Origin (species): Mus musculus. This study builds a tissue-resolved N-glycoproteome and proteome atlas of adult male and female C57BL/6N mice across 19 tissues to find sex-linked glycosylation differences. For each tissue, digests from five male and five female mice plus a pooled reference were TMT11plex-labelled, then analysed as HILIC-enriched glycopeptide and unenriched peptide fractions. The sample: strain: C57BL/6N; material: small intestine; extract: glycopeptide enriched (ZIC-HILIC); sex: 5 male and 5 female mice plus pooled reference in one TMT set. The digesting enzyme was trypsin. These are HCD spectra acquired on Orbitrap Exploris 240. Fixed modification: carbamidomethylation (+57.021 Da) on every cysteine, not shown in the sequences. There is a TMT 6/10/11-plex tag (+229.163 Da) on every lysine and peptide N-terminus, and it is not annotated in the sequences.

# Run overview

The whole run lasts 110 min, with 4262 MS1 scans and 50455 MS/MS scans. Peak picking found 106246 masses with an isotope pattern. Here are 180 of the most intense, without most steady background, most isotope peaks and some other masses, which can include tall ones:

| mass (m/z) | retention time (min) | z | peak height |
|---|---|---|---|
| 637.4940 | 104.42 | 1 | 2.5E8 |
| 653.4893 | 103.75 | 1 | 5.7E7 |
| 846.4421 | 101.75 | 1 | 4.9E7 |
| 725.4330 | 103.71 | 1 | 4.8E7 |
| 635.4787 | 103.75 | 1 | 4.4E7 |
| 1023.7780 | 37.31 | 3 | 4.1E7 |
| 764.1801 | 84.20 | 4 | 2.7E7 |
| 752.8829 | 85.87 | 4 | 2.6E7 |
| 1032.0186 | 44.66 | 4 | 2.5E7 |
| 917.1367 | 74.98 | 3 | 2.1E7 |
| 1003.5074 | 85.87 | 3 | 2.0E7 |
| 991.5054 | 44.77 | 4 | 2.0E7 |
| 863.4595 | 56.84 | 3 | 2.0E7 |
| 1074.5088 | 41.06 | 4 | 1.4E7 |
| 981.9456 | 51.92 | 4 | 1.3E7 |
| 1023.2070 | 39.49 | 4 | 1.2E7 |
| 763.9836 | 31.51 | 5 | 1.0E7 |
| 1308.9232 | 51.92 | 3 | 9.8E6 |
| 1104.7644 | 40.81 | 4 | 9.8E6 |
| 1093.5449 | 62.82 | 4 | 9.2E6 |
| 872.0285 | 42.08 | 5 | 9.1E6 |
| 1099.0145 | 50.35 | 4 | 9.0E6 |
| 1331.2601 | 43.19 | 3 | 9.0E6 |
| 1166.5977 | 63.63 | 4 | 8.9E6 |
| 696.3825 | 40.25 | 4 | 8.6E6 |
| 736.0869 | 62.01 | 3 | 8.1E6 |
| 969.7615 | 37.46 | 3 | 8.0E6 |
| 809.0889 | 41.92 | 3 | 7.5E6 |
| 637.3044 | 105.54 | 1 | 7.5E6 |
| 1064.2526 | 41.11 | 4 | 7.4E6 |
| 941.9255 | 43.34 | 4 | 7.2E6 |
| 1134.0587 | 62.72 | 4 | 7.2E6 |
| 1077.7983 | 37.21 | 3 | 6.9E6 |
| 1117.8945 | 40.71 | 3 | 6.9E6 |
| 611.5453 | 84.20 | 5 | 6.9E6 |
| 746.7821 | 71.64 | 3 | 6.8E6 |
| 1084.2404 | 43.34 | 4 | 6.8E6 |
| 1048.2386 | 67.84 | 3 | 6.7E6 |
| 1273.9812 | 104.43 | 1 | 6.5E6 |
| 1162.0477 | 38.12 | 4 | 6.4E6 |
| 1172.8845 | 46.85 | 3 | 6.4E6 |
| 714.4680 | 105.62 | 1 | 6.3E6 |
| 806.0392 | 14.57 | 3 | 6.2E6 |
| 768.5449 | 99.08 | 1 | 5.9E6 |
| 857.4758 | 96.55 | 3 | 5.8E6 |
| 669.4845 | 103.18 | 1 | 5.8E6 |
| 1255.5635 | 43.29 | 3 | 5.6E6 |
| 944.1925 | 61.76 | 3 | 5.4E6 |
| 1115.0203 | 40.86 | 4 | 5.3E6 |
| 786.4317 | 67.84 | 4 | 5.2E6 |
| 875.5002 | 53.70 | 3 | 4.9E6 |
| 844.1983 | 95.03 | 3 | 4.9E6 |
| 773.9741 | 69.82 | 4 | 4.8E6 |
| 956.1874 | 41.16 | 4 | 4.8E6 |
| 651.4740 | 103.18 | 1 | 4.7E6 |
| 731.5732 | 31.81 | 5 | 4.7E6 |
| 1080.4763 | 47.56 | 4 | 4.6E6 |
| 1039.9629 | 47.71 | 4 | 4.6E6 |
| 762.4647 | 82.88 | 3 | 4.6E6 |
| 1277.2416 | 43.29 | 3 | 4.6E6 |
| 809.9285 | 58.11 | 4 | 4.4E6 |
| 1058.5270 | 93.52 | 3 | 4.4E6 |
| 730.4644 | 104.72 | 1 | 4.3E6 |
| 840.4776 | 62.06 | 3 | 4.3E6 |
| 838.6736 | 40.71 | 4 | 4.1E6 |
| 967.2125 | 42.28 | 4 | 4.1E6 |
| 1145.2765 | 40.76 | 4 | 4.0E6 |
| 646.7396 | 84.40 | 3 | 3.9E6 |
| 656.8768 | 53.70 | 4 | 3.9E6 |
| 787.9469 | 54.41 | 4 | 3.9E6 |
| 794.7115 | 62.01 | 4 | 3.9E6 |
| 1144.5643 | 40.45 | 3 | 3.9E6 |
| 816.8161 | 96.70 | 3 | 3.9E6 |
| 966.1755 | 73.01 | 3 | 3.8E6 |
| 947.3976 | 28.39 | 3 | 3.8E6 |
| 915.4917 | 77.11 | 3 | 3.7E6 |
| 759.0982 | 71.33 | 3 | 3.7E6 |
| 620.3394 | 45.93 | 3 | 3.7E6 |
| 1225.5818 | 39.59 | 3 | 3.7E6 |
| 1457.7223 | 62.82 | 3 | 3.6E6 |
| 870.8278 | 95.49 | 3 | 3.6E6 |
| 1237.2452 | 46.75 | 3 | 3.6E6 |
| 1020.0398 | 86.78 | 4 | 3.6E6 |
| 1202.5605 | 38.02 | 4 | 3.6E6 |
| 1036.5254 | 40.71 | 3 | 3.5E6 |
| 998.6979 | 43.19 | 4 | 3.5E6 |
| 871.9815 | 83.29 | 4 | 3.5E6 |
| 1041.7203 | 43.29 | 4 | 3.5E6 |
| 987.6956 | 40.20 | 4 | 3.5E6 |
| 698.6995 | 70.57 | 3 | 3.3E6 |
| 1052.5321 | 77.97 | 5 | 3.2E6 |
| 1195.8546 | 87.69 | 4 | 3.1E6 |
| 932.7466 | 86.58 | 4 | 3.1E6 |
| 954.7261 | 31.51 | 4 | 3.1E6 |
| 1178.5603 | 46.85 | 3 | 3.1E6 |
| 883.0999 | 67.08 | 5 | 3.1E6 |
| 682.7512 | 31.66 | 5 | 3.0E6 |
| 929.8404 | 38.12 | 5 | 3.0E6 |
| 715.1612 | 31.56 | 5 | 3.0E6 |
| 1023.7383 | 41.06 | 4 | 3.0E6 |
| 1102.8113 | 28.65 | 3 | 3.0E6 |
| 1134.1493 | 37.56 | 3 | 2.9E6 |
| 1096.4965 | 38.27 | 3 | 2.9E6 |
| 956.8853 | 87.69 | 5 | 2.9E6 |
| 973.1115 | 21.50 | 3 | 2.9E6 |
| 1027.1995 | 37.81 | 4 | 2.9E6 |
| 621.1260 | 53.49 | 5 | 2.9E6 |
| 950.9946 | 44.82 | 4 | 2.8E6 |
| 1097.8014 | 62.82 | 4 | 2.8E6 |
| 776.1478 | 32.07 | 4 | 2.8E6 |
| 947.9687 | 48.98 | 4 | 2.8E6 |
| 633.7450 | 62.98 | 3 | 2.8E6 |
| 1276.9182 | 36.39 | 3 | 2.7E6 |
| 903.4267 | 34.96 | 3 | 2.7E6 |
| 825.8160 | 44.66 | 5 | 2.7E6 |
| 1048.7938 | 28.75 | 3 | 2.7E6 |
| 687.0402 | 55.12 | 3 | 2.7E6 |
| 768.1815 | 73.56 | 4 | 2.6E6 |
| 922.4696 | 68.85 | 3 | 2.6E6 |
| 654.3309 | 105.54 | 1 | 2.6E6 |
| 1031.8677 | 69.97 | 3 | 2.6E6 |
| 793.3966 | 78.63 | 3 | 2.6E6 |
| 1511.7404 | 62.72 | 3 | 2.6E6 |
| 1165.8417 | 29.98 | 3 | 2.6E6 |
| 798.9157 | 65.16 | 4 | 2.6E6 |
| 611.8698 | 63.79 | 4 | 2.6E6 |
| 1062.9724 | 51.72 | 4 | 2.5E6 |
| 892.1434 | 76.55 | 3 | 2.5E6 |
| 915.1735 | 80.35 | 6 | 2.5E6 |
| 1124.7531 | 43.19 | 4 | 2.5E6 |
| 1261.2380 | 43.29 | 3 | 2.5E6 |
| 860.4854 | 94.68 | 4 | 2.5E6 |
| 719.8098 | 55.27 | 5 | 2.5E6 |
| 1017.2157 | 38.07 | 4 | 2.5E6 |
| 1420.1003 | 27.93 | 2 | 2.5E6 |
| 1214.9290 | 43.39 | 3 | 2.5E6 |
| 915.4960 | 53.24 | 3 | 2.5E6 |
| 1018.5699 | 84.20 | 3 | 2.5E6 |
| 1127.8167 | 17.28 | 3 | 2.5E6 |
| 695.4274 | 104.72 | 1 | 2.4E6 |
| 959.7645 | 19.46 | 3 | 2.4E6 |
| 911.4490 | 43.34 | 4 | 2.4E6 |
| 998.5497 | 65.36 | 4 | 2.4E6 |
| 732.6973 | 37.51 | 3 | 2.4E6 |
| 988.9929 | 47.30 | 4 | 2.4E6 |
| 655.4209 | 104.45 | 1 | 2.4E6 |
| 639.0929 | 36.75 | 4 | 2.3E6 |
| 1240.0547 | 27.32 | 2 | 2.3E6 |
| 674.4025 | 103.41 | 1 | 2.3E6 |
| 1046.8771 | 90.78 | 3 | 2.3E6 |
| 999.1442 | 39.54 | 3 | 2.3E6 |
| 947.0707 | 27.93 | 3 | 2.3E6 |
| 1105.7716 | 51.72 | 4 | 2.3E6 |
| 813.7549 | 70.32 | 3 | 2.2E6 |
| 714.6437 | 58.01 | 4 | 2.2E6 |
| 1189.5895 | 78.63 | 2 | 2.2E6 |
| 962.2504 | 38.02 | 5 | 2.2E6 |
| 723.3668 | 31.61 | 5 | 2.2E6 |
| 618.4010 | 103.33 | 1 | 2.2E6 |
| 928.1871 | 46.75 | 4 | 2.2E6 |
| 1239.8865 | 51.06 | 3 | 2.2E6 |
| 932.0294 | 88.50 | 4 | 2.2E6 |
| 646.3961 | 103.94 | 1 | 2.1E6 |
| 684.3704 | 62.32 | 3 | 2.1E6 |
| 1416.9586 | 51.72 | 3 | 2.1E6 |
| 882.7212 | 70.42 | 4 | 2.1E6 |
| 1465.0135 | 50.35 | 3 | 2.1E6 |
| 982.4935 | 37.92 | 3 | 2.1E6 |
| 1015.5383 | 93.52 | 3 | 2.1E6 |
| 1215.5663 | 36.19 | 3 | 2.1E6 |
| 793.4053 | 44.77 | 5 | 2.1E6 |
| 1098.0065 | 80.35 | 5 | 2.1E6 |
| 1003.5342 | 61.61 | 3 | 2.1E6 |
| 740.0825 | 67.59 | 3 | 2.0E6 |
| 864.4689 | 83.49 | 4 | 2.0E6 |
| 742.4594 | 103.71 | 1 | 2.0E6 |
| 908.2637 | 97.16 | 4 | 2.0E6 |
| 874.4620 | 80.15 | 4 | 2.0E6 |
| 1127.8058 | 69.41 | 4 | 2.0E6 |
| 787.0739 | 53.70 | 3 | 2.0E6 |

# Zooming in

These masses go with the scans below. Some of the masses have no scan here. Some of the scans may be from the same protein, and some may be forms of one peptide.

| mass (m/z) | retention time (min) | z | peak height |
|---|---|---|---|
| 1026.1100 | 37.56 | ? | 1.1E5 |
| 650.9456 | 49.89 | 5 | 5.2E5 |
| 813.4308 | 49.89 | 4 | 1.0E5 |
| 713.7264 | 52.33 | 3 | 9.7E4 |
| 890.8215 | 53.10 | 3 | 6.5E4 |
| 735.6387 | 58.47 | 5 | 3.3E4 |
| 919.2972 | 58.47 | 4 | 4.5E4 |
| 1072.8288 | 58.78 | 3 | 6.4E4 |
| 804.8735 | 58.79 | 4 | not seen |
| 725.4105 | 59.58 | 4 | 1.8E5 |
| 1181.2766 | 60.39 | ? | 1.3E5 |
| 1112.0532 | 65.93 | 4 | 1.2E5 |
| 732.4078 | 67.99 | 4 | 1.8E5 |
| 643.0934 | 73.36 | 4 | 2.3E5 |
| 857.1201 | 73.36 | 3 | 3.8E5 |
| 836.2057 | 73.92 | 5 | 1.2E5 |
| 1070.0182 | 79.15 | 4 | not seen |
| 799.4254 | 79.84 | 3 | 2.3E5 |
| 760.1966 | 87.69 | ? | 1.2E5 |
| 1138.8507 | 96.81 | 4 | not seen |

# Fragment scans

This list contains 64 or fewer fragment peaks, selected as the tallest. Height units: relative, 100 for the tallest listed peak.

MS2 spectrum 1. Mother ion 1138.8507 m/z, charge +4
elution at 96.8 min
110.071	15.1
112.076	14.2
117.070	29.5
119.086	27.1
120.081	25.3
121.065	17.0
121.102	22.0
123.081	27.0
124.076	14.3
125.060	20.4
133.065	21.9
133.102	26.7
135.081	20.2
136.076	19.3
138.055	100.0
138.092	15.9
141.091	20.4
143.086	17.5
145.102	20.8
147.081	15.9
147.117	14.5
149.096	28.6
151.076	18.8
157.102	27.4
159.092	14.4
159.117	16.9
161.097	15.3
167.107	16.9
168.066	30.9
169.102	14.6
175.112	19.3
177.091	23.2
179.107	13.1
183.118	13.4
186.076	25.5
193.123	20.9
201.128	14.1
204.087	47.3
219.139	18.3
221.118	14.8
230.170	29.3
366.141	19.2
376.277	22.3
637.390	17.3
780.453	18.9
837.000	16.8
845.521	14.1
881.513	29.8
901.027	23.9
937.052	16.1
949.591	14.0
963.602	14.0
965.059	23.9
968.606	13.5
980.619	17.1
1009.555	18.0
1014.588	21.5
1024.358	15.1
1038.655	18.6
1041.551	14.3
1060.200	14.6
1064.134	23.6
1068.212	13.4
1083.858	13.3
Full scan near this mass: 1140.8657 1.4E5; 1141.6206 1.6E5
Explained peaks: y1 at 376.277, y4 at 637.390, y6 at 881.513, y7 at 1041.551, b11^2 at 780.453, b12^2 at 837.000, b13^2 at 901.027, b15^2 at 965.059, b16^2 at 1014.588, b17^2 at 1064.134, immonium F at 120.081, immonium Y at 136.076, immonium W at 159.092, cleaved tag at 230.170
Sequence: DLDKAITVSSALQAGVVWVNCYMMLSAQCPFGGFK with an M+1 precursor
ID confidence: tentative
Alternatives: DLDKAITVSSALQAGVVWVN[Deamidated]CYMMLSAQCPFGGFK, speculative; DLDKAITVSSALQAGVVWVNCYMMLSAQ[Deamidated]CPFGGFK, speculative
Protein: Aldehyde dehydrogenase 1A1 (Aldh1a1, P24549)

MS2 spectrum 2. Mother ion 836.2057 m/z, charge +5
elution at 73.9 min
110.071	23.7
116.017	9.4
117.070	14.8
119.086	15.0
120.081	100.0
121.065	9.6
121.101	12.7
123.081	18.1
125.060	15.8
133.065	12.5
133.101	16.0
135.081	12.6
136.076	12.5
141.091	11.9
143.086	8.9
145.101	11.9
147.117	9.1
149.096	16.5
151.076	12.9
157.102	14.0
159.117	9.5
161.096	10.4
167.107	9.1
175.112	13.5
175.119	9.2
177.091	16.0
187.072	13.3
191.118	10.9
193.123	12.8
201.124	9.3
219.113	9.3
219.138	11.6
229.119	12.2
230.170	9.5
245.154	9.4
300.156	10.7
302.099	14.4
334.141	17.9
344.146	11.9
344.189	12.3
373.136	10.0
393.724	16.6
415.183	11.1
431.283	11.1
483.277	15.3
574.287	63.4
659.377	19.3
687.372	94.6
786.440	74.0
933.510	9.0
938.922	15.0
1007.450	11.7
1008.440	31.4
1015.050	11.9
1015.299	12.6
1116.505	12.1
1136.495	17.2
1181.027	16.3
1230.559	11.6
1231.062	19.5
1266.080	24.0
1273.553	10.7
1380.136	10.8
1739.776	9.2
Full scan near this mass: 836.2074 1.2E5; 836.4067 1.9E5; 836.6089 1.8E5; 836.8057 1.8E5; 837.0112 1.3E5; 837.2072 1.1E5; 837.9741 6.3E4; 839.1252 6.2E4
Explained peaks: y1 at 175.119, y9 at 1008.440, y10 at 1136.495, y11 at 1273.553, y15 at 1739.776, y16^2 at 938.922, y17^2 at 1007.450, y19^2 at 1116.505, y20^2 at 1181.027, y21^2 at 1230.559, y22^2 at 1266.080, y24^2 at 1380.136, b3 at 574.287, b4 at 687.372, b5 at 786.440, b6 at 933.510, a4 at 659.377, internal AD at 187.072, internal FA-CO at 191.118, internal DL-CO at 201.124, internal FA at 219.113, internal DL at 229.119, internal ADL at 300.156, internal DAD at 302.099, internal FAD at 334.141, internal DLD at 344.146, internal ADAD at 373.136, internal DADL at 415.183, immonium H at 110.071, immonium F at 120.081, immonium Y at 136.076, cleaved tag at 230.170, y21^2 iso1 at 1231.062
Sequence: SPCIVFADADLDIAVEFAHHGVFYHQGQCCVAASR
ID confidence: good
Protein: Aldehyde dehydrogenase 1A1 (Aldh1a1, P24549)

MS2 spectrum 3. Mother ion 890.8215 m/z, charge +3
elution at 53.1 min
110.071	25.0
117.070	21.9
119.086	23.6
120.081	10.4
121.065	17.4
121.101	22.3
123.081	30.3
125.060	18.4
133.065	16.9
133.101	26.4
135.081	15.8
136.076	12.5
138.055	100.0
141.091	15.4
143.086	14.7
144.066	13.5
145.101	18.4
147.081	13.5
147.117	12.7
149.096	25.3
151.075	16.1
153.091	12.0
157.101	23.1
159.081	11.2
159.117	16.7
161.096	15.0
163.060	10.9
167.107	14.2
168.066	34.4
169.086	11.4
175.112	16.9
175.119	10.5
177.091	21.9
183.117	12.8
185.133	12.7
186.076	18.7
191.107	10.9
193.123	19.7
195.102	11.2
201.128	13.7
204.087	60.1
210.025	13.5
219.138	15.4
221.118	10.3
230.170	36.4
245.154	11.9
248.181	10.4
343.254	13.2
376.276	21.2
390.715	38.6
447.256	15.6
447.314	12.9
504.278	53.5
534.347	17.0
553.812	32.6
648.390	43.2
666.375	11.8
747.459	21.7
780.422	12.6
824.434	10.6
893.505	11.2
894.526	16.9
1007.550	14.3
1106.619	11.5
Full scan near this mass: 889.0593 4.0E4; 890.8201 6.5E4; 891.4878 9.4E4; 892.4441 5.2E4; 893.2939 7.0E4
Explained peaks: y1 at 376.276, y2 at 447.314, y3 at 534.347, y4 at 648.390, y5 at 747.459, y6 at 894.526, b1 at 343.254, b4 at 666.375, b5 at 780.422, b5^2 at 390.715, b6 at 893.505, b6^2 at 447.256, b7 at 1007.550, b7^2 at 504.278, b8 at 1106.619, b8^2 at 553.812, immonium H at 110.071, immonium F at 120.081, cleaved tag at 230.170
Sequence: LGEHNINVLEGNEQFVNSAK
ID confidence: firm
Protein: Trypsin-4 (Try4, Q9R0T7) (or a close relative)

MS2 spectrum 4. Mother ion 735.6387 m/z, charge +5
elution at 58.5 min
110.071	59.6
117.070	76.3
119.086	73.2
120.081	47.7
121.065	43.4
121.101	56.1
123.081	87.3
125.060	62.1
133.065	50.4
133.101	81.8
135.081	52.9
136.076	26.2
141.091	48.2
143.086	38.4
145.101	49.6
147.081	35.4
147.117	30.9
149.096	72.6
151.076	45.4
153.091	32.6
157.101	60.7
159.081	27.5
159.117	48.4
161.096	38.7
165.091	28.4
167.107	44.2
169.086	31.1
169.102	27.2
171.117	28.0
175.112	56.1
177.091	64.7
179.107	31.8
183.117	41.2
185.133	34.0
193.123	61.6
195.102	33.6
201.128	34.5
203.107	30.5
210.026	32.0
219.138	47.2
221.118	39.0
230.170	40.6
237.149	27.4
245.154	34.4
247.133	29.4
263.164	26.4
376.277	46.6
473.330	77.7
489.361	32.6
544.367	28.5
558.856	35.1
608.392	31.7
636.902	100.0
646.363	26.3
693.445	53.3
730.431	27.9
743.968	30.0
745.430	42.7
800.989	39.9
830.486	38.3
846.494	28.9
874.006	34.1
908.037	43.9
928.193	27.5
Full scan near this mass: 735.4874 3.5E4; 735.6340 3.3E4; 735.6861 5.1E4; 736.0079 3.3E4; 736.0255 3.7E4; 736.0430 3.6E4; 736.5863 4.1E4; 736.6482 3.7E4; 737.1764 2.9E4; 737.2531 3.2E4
Explained peaks: y1 at 376.277, y2 at 473.330, y3 at 544.367, y9^2 at 730.431, y11^2 at 830.486, y12^2 at 874.006, b6^2 at 558.856, b7^2 at 608.392, b8^2 at 636.902, b9^2 at 693.445, b10^2 at 743.968, b11^2 at 800.989, b13^2 at 908.037, cleaved tag at 230.170
Sequence: VKISTEVGITNVDLSTVDKDQSIAPK
ID confidence: firm
Protein: Dolichyl-diphosphooligosaccharide--protein glycosyltransferase subunit 2 (Rpn2, Q9DBG6)

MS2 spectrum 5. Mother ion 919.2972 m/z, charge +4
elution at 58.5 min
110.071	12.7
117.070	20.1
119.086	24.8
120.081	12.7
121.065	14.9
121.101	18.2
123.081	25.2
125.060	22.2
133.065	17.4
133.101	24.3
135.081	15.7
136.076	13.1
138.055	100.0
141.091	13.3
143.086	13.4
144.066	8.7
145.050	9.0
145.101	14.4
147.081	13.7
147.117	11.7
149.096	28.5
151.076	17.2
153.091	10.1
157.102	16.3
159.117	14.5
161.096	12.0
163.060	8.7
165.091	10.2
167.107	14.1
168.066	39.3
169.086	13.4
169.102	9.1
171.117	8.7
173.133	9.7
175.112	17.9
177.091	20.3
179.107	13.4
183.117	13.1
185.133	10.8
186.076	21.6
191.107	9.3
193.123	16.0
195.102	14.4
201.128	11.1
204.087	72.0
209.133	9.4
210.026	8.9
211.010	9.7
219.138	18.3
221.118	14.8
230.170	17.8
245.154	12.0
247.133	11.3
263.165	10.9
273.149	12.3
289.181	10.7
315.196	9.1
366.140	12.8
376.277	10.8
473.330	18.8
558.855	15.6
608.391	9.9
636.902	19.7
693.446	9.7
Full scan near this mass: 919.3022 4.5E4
Same neutral mass as scan 4, in a different charge state and at about the same time. The peaks in common include scan 4's b6^2, b7^2, b8^2, b9^2, y1 and y2.
Explained peaks: y1 at 376.277, y2 at 473.330, b6^2 at 558.855, b7^2 at 608.391, b8^2 at 636.902, b9^2 at 693.446, cleaved tag at 230.170
Sequence: VKISTEVGITNVDLSTVDKDQSIAPK
ID confidence: tentative
Protein: Dolichyl-diphosphooligosaccharide--protein glycosyltransferase subunit 2 (Rpn2, Q9DBG6), if the peptide is right

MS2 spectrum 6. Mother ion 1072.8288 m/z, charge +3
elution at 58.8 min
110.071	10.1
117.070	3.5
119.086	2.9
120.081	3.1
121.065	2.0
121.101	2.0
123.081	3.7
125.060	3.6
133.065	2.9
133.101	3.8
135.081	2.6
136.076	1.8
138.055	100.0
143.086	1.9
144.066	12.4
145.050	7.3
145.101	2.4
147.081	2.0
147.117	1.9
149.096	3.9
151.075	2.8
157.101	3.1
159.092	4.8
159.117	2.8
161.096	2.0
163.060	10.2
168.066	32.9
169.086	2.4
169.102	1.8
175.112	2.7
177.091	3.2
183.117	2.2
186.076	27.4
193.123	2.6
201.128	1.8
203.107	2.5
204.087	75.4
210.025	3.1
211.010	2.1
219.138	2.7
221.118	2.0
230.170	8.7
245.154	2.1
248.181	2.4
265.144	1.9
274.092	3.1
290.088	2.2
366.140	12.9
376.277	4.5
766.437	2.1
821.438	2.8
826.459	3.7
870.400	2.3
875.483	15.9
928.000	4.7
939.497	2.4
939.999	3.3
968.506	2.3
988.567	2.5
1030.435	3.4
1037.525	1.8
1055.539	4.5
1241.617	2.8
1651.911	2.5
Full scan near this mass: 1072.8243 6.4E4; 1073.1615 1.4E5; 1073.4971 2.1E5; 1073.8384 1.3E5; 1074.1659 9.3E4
Explained peaks: y1 at 376.277, y5 at 870.400, y6 at 1030.435, b5 at 821.438, b6 at 968.506, b7 at 1055.539, b8 at 1241.617, b7-H2O at 1037.525, immonium H at 110.071, immonium F at 120.081, immonium Y at 136.076, immonium W at 159.092, cleaved tag at 230.170
Sequence: VTYNNFSWHASTECFLCSCCSK
ID confidence: good
Protein: Testin (Tes, P47226)

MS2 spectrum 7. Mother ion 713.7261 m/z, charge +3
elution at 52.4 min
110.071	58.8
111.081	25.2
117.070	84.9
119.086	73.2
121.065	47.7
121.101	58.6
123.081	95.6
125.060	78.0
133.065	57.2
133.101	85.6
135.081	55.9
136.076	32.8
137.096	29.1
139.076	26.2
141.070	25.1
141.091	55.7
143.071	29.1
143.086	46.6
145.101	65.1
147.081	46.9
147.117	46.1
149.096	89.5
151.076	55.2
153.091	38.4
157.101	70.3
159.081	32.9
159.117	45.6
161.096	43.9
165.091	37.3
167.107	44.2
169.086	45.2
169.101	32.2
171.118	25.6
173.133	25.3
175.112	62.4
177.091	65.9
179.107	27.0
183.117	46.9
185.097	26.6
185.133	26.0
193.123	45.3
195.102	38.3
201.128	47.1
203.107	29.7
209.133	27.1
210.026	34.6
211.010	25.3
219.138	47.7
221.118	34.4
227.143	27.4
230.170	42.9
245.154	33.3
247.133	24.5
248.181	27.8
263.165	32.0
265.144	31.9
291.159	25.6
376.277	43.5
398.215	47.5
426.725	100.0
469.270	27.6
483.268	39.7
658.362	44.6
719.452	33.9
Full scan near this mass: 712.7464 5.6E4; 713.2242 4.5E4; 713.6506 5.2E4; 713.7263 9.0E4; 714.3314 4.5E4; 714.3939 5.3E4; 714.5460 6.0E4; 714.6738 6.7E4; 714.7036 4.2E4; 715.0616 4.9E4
Explained peaks: y1 at 376.277, y4 at 719.452, b4 at 658.362, b5^2 at 398.215, b6^2 at 426.725, b7^2 at 483.268, immonium H at 110.071, immonium Y at 136.076, cleaved tag at 230.170
Sequence: ELGEHGLYEYTELK
ID confidence: good
Protein: Aldehyde dehydrogenase 1A1 (Aldh1a1, P24549) (or a close relative)

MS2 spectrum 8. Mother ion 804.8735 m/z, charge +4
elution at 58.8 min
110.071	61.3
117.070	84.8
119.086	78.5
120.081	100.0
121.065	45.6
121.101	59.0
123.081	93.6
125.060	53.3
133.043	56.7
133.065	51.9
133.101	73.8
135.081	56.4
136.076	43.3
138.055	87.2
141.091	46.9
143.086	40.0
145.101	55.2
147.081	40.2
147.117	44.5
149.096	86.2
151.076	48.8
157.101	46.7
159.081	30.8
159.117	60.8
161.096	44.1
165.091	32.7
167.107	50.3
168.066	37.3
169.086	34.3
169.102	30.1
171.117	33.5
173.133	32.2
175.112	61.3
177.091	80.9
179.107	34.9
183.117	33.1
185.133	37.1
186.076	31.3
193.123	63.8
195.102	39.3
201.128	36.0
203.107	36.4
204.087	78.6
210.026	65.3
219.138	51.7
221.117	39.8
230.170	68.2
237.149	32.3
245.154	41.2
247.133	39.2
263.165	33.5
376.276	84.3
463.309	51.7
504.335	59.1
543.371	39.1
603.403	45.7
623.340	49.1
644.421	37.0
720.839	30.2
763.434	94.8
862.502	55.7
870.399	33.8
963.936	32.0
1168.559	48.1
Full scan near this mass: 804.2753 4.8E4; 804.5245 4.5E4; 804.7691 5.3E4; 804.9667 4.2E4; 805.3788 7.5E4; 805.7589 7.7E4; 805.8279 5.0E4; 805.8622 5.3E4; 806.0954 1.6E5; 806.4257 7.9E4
Explained peaks: y1 at 376.276, y2 at 463.309, y3 at 623.340, y5 at 870.399, b14^2 at 963.936, immonium H at 110.071, immonium F at 120.081, immonium C(cam) at 133.043, immonium Y at 136.076, cleaved tag at 230.170
Sequence: VTYNNFSWHASTECFLCSCCSK
ID confidence: tentative
Protein: Testin (Tes, P47226), if the peptide is right

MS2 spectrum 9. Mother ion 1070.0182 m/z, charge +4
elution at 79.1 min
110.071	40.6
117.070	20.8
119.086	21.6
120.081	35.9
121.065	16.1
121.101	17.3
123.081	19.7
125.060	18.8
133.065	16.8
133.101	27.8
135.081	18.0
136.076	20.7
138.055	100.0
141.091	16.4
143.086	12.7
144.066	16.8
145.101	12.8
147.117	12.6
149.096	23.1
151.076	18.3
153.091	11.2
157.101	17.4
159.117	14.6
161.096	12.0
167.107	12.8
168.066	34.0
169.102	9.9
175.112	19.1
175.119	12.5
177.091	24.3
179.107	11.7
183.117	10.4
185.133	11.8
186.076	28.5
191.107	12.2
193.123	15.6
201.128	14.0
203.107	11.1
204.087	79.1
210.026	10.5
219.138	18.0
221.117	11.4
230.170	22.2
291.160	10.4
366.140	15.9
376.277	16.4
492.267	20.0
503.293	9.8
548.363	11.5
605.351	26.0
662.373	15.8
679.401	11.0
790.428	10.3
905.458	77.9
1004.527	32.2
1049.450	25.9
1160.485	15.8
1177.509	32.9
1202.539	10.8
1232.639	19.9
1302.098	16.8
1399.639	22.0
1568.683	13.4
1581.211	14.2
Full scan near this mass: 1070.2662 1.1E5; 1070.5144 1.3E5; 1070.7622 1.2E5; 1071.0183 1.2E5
Explained peaks: y1 at 175.119, y4 at 503.293, y8 at 1049.450, y9 at 1177.509, y12 at 1568.683, y21^2 at 1302.098, b2 at 492.267, b3 at 605.351, b4 at 662.373, b5 at 790.428, b6 at 905.458, b7 at 1004.527, b9 at 1232.639, y9-NH3 at 1160.485, immonium H at 110.071, immonium F at 120.081, immonium Y at 136.076, cleaved tag at 230.170
Sequence: FDLGQDVIDFTGHSLALYRTDDYLDQPCCETINR
ID confidence: good
Protein: Rab GDP dissociation inhibitor beta (Gdi2, Q61598)

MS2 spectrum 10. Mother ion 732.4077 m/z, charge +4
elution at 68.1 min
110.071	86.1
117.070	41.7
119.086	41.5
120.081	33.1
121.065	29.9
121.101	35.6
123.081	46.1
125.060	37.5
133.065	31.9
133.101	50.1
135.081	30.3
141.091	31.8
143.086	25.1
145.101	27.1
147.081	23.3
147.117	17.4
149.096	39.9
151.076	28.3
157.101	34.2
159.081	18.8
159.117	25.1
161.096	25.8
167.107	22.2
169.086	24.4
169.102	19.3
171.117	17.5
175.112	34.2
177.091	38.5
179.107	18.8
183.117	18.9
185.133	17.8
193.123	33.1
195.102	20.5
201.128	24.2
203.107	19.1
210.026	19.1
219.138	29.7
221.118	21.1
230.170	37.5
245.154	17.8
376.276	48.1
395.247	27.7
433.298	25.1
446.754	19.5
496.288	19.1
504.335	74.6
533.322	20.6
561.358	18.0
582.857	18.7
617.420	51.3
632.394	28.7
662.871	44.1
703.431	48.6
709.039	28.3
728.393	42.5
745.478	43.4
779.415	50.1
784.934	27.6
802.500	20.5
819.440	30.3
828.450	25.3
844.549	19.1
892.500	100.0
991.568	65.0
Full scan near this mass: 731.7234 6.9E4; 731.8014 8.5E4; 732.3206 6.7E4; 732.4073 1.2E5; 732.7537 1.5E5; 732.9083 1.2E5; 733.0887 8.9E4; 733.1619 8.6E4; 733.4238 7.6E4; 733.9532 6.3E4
Explained peaks: y1 at 376.276, y2 at 433.298, y3 at 561.358, y4 at 632.394, y5 at 703.431, y6 at 802.500, b3^2 at 395.247, b5^2 at 533.322, b6^2 at 582.857, b7^2 at 662.871, b8^2 at 728.393, b9^2 at 784.934, b10^2 at 828.450, b14^3 at 709.039, b10-H2O^2 at 819.440, immonium H at 110.071, immonium F at 120.081, cleaved tag at 230.170
Sequence: KSDIYVCMISFAHNVAAQGK
ID confidence: firm
Protein: Rab GDP dissociation inhibitor beta (Gdi2, Q61598)

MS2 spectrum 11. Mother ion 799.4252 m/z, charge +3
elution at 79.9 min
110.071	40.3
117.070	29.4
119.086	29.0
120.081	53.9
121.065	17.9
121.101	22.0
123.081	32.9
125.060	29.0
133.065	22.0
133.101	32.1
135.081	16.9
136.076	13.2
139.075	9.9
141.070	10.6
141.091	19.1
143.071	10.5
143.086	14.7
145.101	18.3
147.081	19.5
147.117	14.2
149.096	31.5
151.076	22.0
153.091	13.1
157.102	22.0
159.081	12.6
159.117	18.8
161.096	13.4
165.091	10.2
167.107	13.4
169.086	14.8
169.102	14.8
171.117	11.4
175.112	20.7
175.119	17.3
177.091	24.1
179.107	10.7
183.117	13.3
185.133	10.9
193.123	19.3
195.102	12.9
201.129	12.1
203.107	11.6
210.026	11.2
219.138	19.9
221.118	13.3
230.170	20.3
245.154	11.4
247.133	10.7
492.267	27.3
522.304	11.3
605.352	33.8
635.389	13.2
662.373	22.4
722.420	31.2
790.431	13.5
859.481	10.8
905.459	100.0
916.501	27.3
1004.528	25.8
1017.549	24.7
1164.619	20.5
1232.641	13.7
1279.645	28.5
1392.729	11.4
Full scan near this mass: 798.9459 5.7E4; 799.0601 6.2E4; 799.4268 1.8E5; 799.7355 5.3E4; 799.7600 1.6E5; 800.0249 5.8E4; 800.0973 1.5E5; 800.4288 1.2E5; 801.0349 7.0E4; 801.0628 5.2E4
Relative to scan 9, the neutral mass is about 1880.79 Da lighter. Shared peaks include that scan's b2, b3, b4, b5, b6, b7, b9 and y1.
Explained peaks: y1 at 175.119, y4 at 522.304, y5 at 635.389, y6 at 722.420, y7 at 859.481, y8 at 916.501, y9 at 1017.549, y10 at 1164.619, y11 at 1279.645, y12 at 1392.729, b2 at 492.267, b3 at 605.352, b4 at 662.373, b5 at 790.431, b6 at 905.459, b7 at 1004.528, b9 at 1232.641, immonium H at 110.071, immonium F at 120.081, immonium Y at 136.076, cleaved tag at 230.170
Sequence: FDLGQDVIDFTGHSLALYR
ID confidence: firm
Protein: Rab GDP dissociation inhibitor beta (Gdi2, Q61598)

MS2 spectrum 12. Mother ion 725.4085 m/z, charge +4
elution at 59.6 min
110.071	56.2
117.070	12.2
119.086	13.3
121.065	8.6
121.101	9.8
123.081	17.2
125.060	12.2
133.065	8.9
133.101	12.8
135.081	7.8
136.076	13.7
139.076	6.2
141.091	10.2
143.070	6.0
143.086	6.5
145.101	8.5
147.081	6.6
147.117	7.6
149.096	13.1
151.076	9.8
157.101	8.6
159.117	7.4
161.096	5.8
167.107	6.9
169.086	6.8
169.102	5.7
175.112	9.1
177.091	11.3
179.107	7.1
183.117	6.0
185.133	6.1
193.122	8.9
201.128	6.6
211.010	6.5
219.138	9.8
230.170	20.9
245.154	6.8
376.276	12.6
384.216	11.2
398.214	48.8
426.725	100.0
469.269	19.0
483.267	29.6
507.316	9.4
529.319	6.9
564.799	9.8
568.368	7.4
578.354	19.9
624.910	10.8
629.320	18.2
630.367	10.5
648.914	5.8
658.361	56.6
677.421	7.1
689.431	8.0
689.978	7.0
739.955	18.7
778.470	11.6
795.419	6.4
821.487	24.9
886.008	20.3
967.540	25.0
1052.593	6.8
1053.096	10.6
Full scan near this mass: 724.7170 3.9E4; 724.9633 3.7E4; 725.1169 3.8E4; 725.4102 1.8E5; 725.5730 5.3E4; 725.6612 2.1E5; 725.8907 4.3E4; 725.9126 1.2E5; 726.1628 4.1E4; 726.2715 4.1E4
Compared with scan 7, this peptide measures about 759.45 Da heavier. The peaks in common include scan 7's b4, b5^2, b6^2, b7^2 and y1.
Explained peaks: y1 at 376.276, y2 at 507.316, y3 at 578.354, y4 at 677.421, y5 at 778.470, y6^2 at 568.368, y7^2 at 624.910, y8^2 at 689.431, y9^2 at 739.955, y10^2 at 821.487, y11^2 at 886.008, y12^2 at 967.540, y14^2 at 1052.593, b3 at 529.319, b4 at 658.361, b5 at 795.419, b5^2 at 398.214, b6^2 at 426.725, b7^2 at 483.267, b8^2 at 564.799, b9^2 at 629.320, a4 at 630.367, immonium H at 110.071, immonium Y at 136.076, cleaved tag at 230.170, y14^2 iso1 at 1053.096
Sequence: ELGEHGLYEYTELKTVAMK
ID confidence: firm
Protein: Aldehyde dehydrogenase 1A1 (Aldh1a1, P24549)

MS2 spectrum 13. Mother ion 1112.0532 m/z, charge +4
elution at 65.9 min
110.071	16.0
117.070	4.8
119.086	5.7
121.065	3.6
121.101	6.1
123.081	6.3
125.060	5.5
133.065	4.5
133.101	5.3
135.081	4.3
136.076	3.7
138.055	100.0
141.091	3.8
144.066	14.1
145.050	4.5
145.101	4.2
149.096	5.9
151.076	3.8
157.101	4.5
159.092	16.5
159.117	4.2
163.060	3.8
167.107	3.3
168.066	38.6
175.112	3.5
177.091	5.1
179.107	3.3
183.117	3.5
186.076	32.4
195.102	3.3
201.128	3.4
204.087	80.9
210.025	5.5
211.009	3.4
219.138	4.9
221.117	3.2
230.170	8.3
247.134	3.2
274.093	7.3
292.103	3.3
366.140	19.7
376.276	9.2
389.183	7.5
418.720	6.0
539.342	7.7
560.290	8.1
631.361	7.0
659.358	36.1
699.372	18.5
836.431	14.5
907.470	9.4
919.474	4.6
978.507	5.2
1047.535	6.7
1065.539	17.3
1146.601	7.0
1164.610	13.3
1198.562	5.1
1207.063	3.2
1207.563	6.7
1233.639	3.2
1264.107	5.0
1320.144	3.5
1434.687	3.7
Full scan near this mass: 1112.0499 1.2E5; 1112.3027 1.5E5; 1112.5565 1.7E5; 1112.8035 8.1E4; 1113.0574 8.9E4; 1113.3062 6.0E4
Explained peaks: y1 at 376.276, y2 at 539.342, y3 at 699.372, y4 at 836.431, y4^2 at 418.720, y5 at 907.470, y6 at 978.507, y7 at 1065.539, y8 at 1164.610, b3 at 560.290, b4 at 659.358, b6 at 919.474, b7 at 1047.535, b8 at 1146.601, b9 at 1233.639, b20^2 at 1207.063, b22^2 at 1320.144, b24^2 at 1434.687, a4 at 631.361, internal PYQ at 389.183, immonium H at 110.071, immonium Y at 136.076, immonium W at 159.092, cleaved tag at 230.170, b20^2 iso1 at 1207.563
Sequence: ENSVPYQVSLNSGYHFCGGSLINDQWVVSAAHCYK
ID confidence: firm
Protein: Trypsin-4 (Try4, Q9R0T7)

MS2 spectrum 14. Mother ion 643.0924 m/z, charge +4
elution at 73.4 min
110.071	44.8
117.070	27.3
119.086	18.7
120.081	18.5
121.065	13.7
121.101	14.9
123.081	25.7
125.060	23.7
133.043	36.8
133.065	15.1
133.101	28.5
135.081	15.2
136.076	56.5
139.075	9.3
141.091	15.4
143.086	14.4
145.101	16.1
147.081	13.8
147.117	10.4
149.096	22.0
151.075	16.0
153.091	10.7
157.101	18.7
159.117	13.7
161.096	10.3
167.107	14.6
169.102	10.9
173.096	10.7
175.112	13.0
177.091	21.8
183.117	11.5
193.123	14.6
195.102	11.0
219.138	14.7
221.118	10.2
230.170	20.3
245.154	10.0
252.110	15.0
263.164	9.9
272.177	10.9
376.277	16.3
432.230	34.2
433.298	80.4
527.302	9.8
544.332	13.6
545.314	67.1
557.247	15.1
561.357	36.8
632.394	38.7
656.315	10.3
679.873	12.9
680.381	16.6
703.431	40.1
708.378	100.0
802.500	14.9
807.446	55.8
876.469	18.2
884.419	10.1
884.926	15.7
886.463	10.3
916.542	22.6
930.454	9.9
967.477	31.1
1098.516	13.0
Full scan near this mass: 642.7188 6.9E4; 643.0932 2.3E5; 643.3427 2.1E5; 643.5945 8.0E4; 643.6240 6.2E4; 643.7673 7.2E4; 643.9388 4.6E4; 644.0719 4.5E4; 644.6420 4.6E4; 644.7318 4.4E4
Against scan 10, the neutral mass is about 357.26 Da lighter. The peaks in common include that scan's y1, y2, y3, y4, y5 and y6.
Explained peaks: y1 at 376.277, y2 at 433.298, y3 at 561.357, y4 at 632.394, y5 at 703.431, y6 at 802.500, y7 at 916.542, y8^2 at 527.302, y11^2 at 679.873, b2 at 432.230, b3 at 545.314, b4 at 708.378, b5 at 807.446, b6 at 967.477, b7 at 1098.516, b13^2 at 884.419, y3-NH3 at 544.332, a4 at 680.381, internal HN at 252.110, immonium H at 110.071, immonium F at 120.081, immonium C(cam) at 133.043, immonium Y at 136.076, cleaved tag at 230.170, b13^2 iso1 at 884.926
Sequence: SDIYVCMISFAHNVAAQGK
ID confidence: firm
Protein: Rab GDP dissociation inhibitor beta (Gdi2, Q61598)

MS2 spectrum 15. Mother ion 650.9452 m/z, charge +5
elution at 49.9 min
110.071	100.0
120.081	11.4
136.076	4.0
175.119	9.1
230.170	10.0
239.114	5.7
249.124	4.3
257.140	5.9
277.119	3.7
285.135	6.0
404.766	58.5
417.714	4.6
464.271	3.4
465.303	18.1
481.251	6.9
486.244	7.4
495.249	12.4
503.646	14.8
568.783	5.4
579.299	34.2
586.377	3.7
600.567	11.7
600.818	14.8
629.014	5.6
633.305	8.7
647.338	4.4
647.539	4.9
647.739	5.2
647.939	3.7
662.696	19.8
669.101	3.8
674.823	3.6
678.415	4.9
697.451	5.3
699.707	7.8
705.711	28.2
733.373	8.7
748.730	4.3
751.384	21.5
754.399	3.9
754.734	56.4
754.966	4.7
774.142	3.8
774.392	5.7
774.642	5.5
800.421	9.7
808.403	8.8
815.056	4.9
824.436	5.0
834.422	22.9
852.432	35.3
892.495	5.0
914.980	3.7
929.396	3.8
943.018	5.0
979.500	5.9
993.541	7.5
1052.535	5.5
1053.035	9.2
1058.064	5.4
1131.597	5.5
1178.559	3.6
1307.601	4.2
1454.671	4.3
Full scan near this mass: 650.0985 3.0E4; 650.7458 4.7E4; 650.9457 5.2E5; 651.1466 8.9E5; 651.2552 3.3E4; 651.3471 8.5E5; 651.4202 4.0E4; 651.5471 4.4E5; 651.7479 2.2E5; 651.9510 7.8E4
Explained peaks: y1 at 175.119, y4^2 at 404.766, y7^2 at 697.451, y7^3 at 465.303, y8^2 at 754.966, y8^3 at 503.646, y10^2 at 892.495, y11^2 at 943.018, y11^3 at 629.014, y12^2 at 993.541, y12^3 at 662.696, y13^2 at 1058.064, y13^3 at 705.711, y14^2 at 1131.597, y14^3 at 754.734, y15^3 at 800.421, b2 at 464.271, b3 at 579.299, b5 at 751.384, b6 at 852.432, b7^2 at 495.249, b8^2 at 568.783, b9^2 at 633.305, b14^2 at 929.396, b17^3 at 815.056, y3-NH3 at 678.415, b5-H2O at 733.373, b6-H2O at 834.422, b7-H2O^2 at 486.244, b10-H2O^2 at 674.823, a6 at 824.436, p-H2O^5 at 647.338, p-NH3^5 at 647.539, internal TH at 239.114, internal FE-CO at 249.124, internal HF-CO at 257.140, internal FE at 277.119, internal HF at 285.135, internal DIK at 586.377, immonium H at 110.071, immonium F at 120.081, immonium Y at 136.076, cleaved tag at 230.170, p-NH3^5 iso1 at 647.739, p-NH3^5 iso2 at 647.939
Sequence: AYDATTHFETTCDDIKDIYKR
ID confidence: firm
Protein: Rab GDP dissociation inhibitor beta (Gdi2, Q61598)

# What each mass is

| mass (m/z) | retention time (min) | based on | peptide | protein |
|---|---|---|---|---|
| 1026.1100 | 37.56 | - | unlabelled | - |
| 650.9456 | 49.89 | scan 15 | AYDATTHFETTCDDIKDIYKR | Gdi2 |
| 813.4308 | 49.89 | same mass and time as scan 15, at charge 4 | AYDATTHFETTCDDIKDIYKR | Gdi2 |
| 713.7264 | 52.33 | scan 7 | ELGEHGLYEYTELK | Aldh1a1 (or a close relative) |
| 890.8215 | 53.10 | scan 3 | LGEHNINVLEGNEQFVNSAK | Try4 (or a close relative) |
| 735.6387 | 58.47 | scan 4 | VKISTEVGITNVDLSTVDKDQSIAPK | Rpn2 |
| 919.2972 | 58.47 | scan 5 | VKISTEVGITNVDLSTVDKDQSIAPK (uncertain) | Rpn2, if the peptide is right |
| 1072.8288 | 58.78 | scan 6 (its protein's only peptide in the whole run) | VTYNNFSWHASTECFLCSCCSK | Tes (rests on one peptide) |
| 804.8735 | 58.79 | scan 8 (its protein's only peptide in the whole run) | VTYNNFSWHASTECFLCSCCSK (uncertain) | Tes, if the peptide is right (rests on one peptide) |
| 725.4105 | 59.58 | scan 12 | ELGEHGLYEYTELKTVAMK | Aldh1a1 |
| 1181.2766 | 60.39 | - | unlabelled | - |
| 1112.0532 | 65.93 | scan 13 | ENSVPYQVSLNSGYHFCGGSLINDQWVVSAAHCYK | Try4 |
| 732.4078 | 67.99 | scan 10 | KSDIYVCMISFAHNVAAQGK | Gdi2 |
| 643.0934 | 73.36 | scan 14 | SDIYVCMISFAHNVAAQGK | Gdi2 |
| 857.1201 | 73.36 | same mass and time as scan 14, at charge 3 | SDIYVCMISFAHNVAAQGK | Gdi2 |
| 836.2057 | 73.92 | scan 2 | SPCIVFADADLDIAVEFAHHGVFYHQGQCCVAASR | Aldh1a1 |
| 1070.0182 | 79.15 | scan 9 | FDLGQDVIDFTGHSLALYRTDDYLDQPCCETINR | Gdi2 |
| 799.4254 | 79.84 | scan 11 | FDLGQDVIDFTGHSLALYR | Gdi2 |
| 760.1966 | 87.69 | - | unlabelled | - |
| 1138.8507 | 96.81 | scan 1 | DLDKAITVSSALQAGVVWVNCYMMLSAQCPFGGFK with an M+1 precursor (uncertain) | Aldh1a1 |

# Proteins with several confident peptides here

- Scans 1, 2, 7 and 12: 4 peptides of Aldehyde dehydrogenase 1A1 (Aldh1a1, P24549). These scans cover residues 274-308, 436-470 and 477-495 of its 501 residues. 1 of the peptides could also come from a close relative.
- Scans 3 and 13: 2 peptides of Trypsin-4 (Try4, Q9R0T7). These scans cover residues 32-66 and 73-92 of its 246 residues. 1 of the peptides could also come from a close relative.
- Scans 9, 10, 11, 14 and 15: 5 peptides of Rab GDP dissociation inhibitor beta (Gdi2, Q61598). These scans cover residues 175-208, 329-348 and 403-423 of its 445 residues.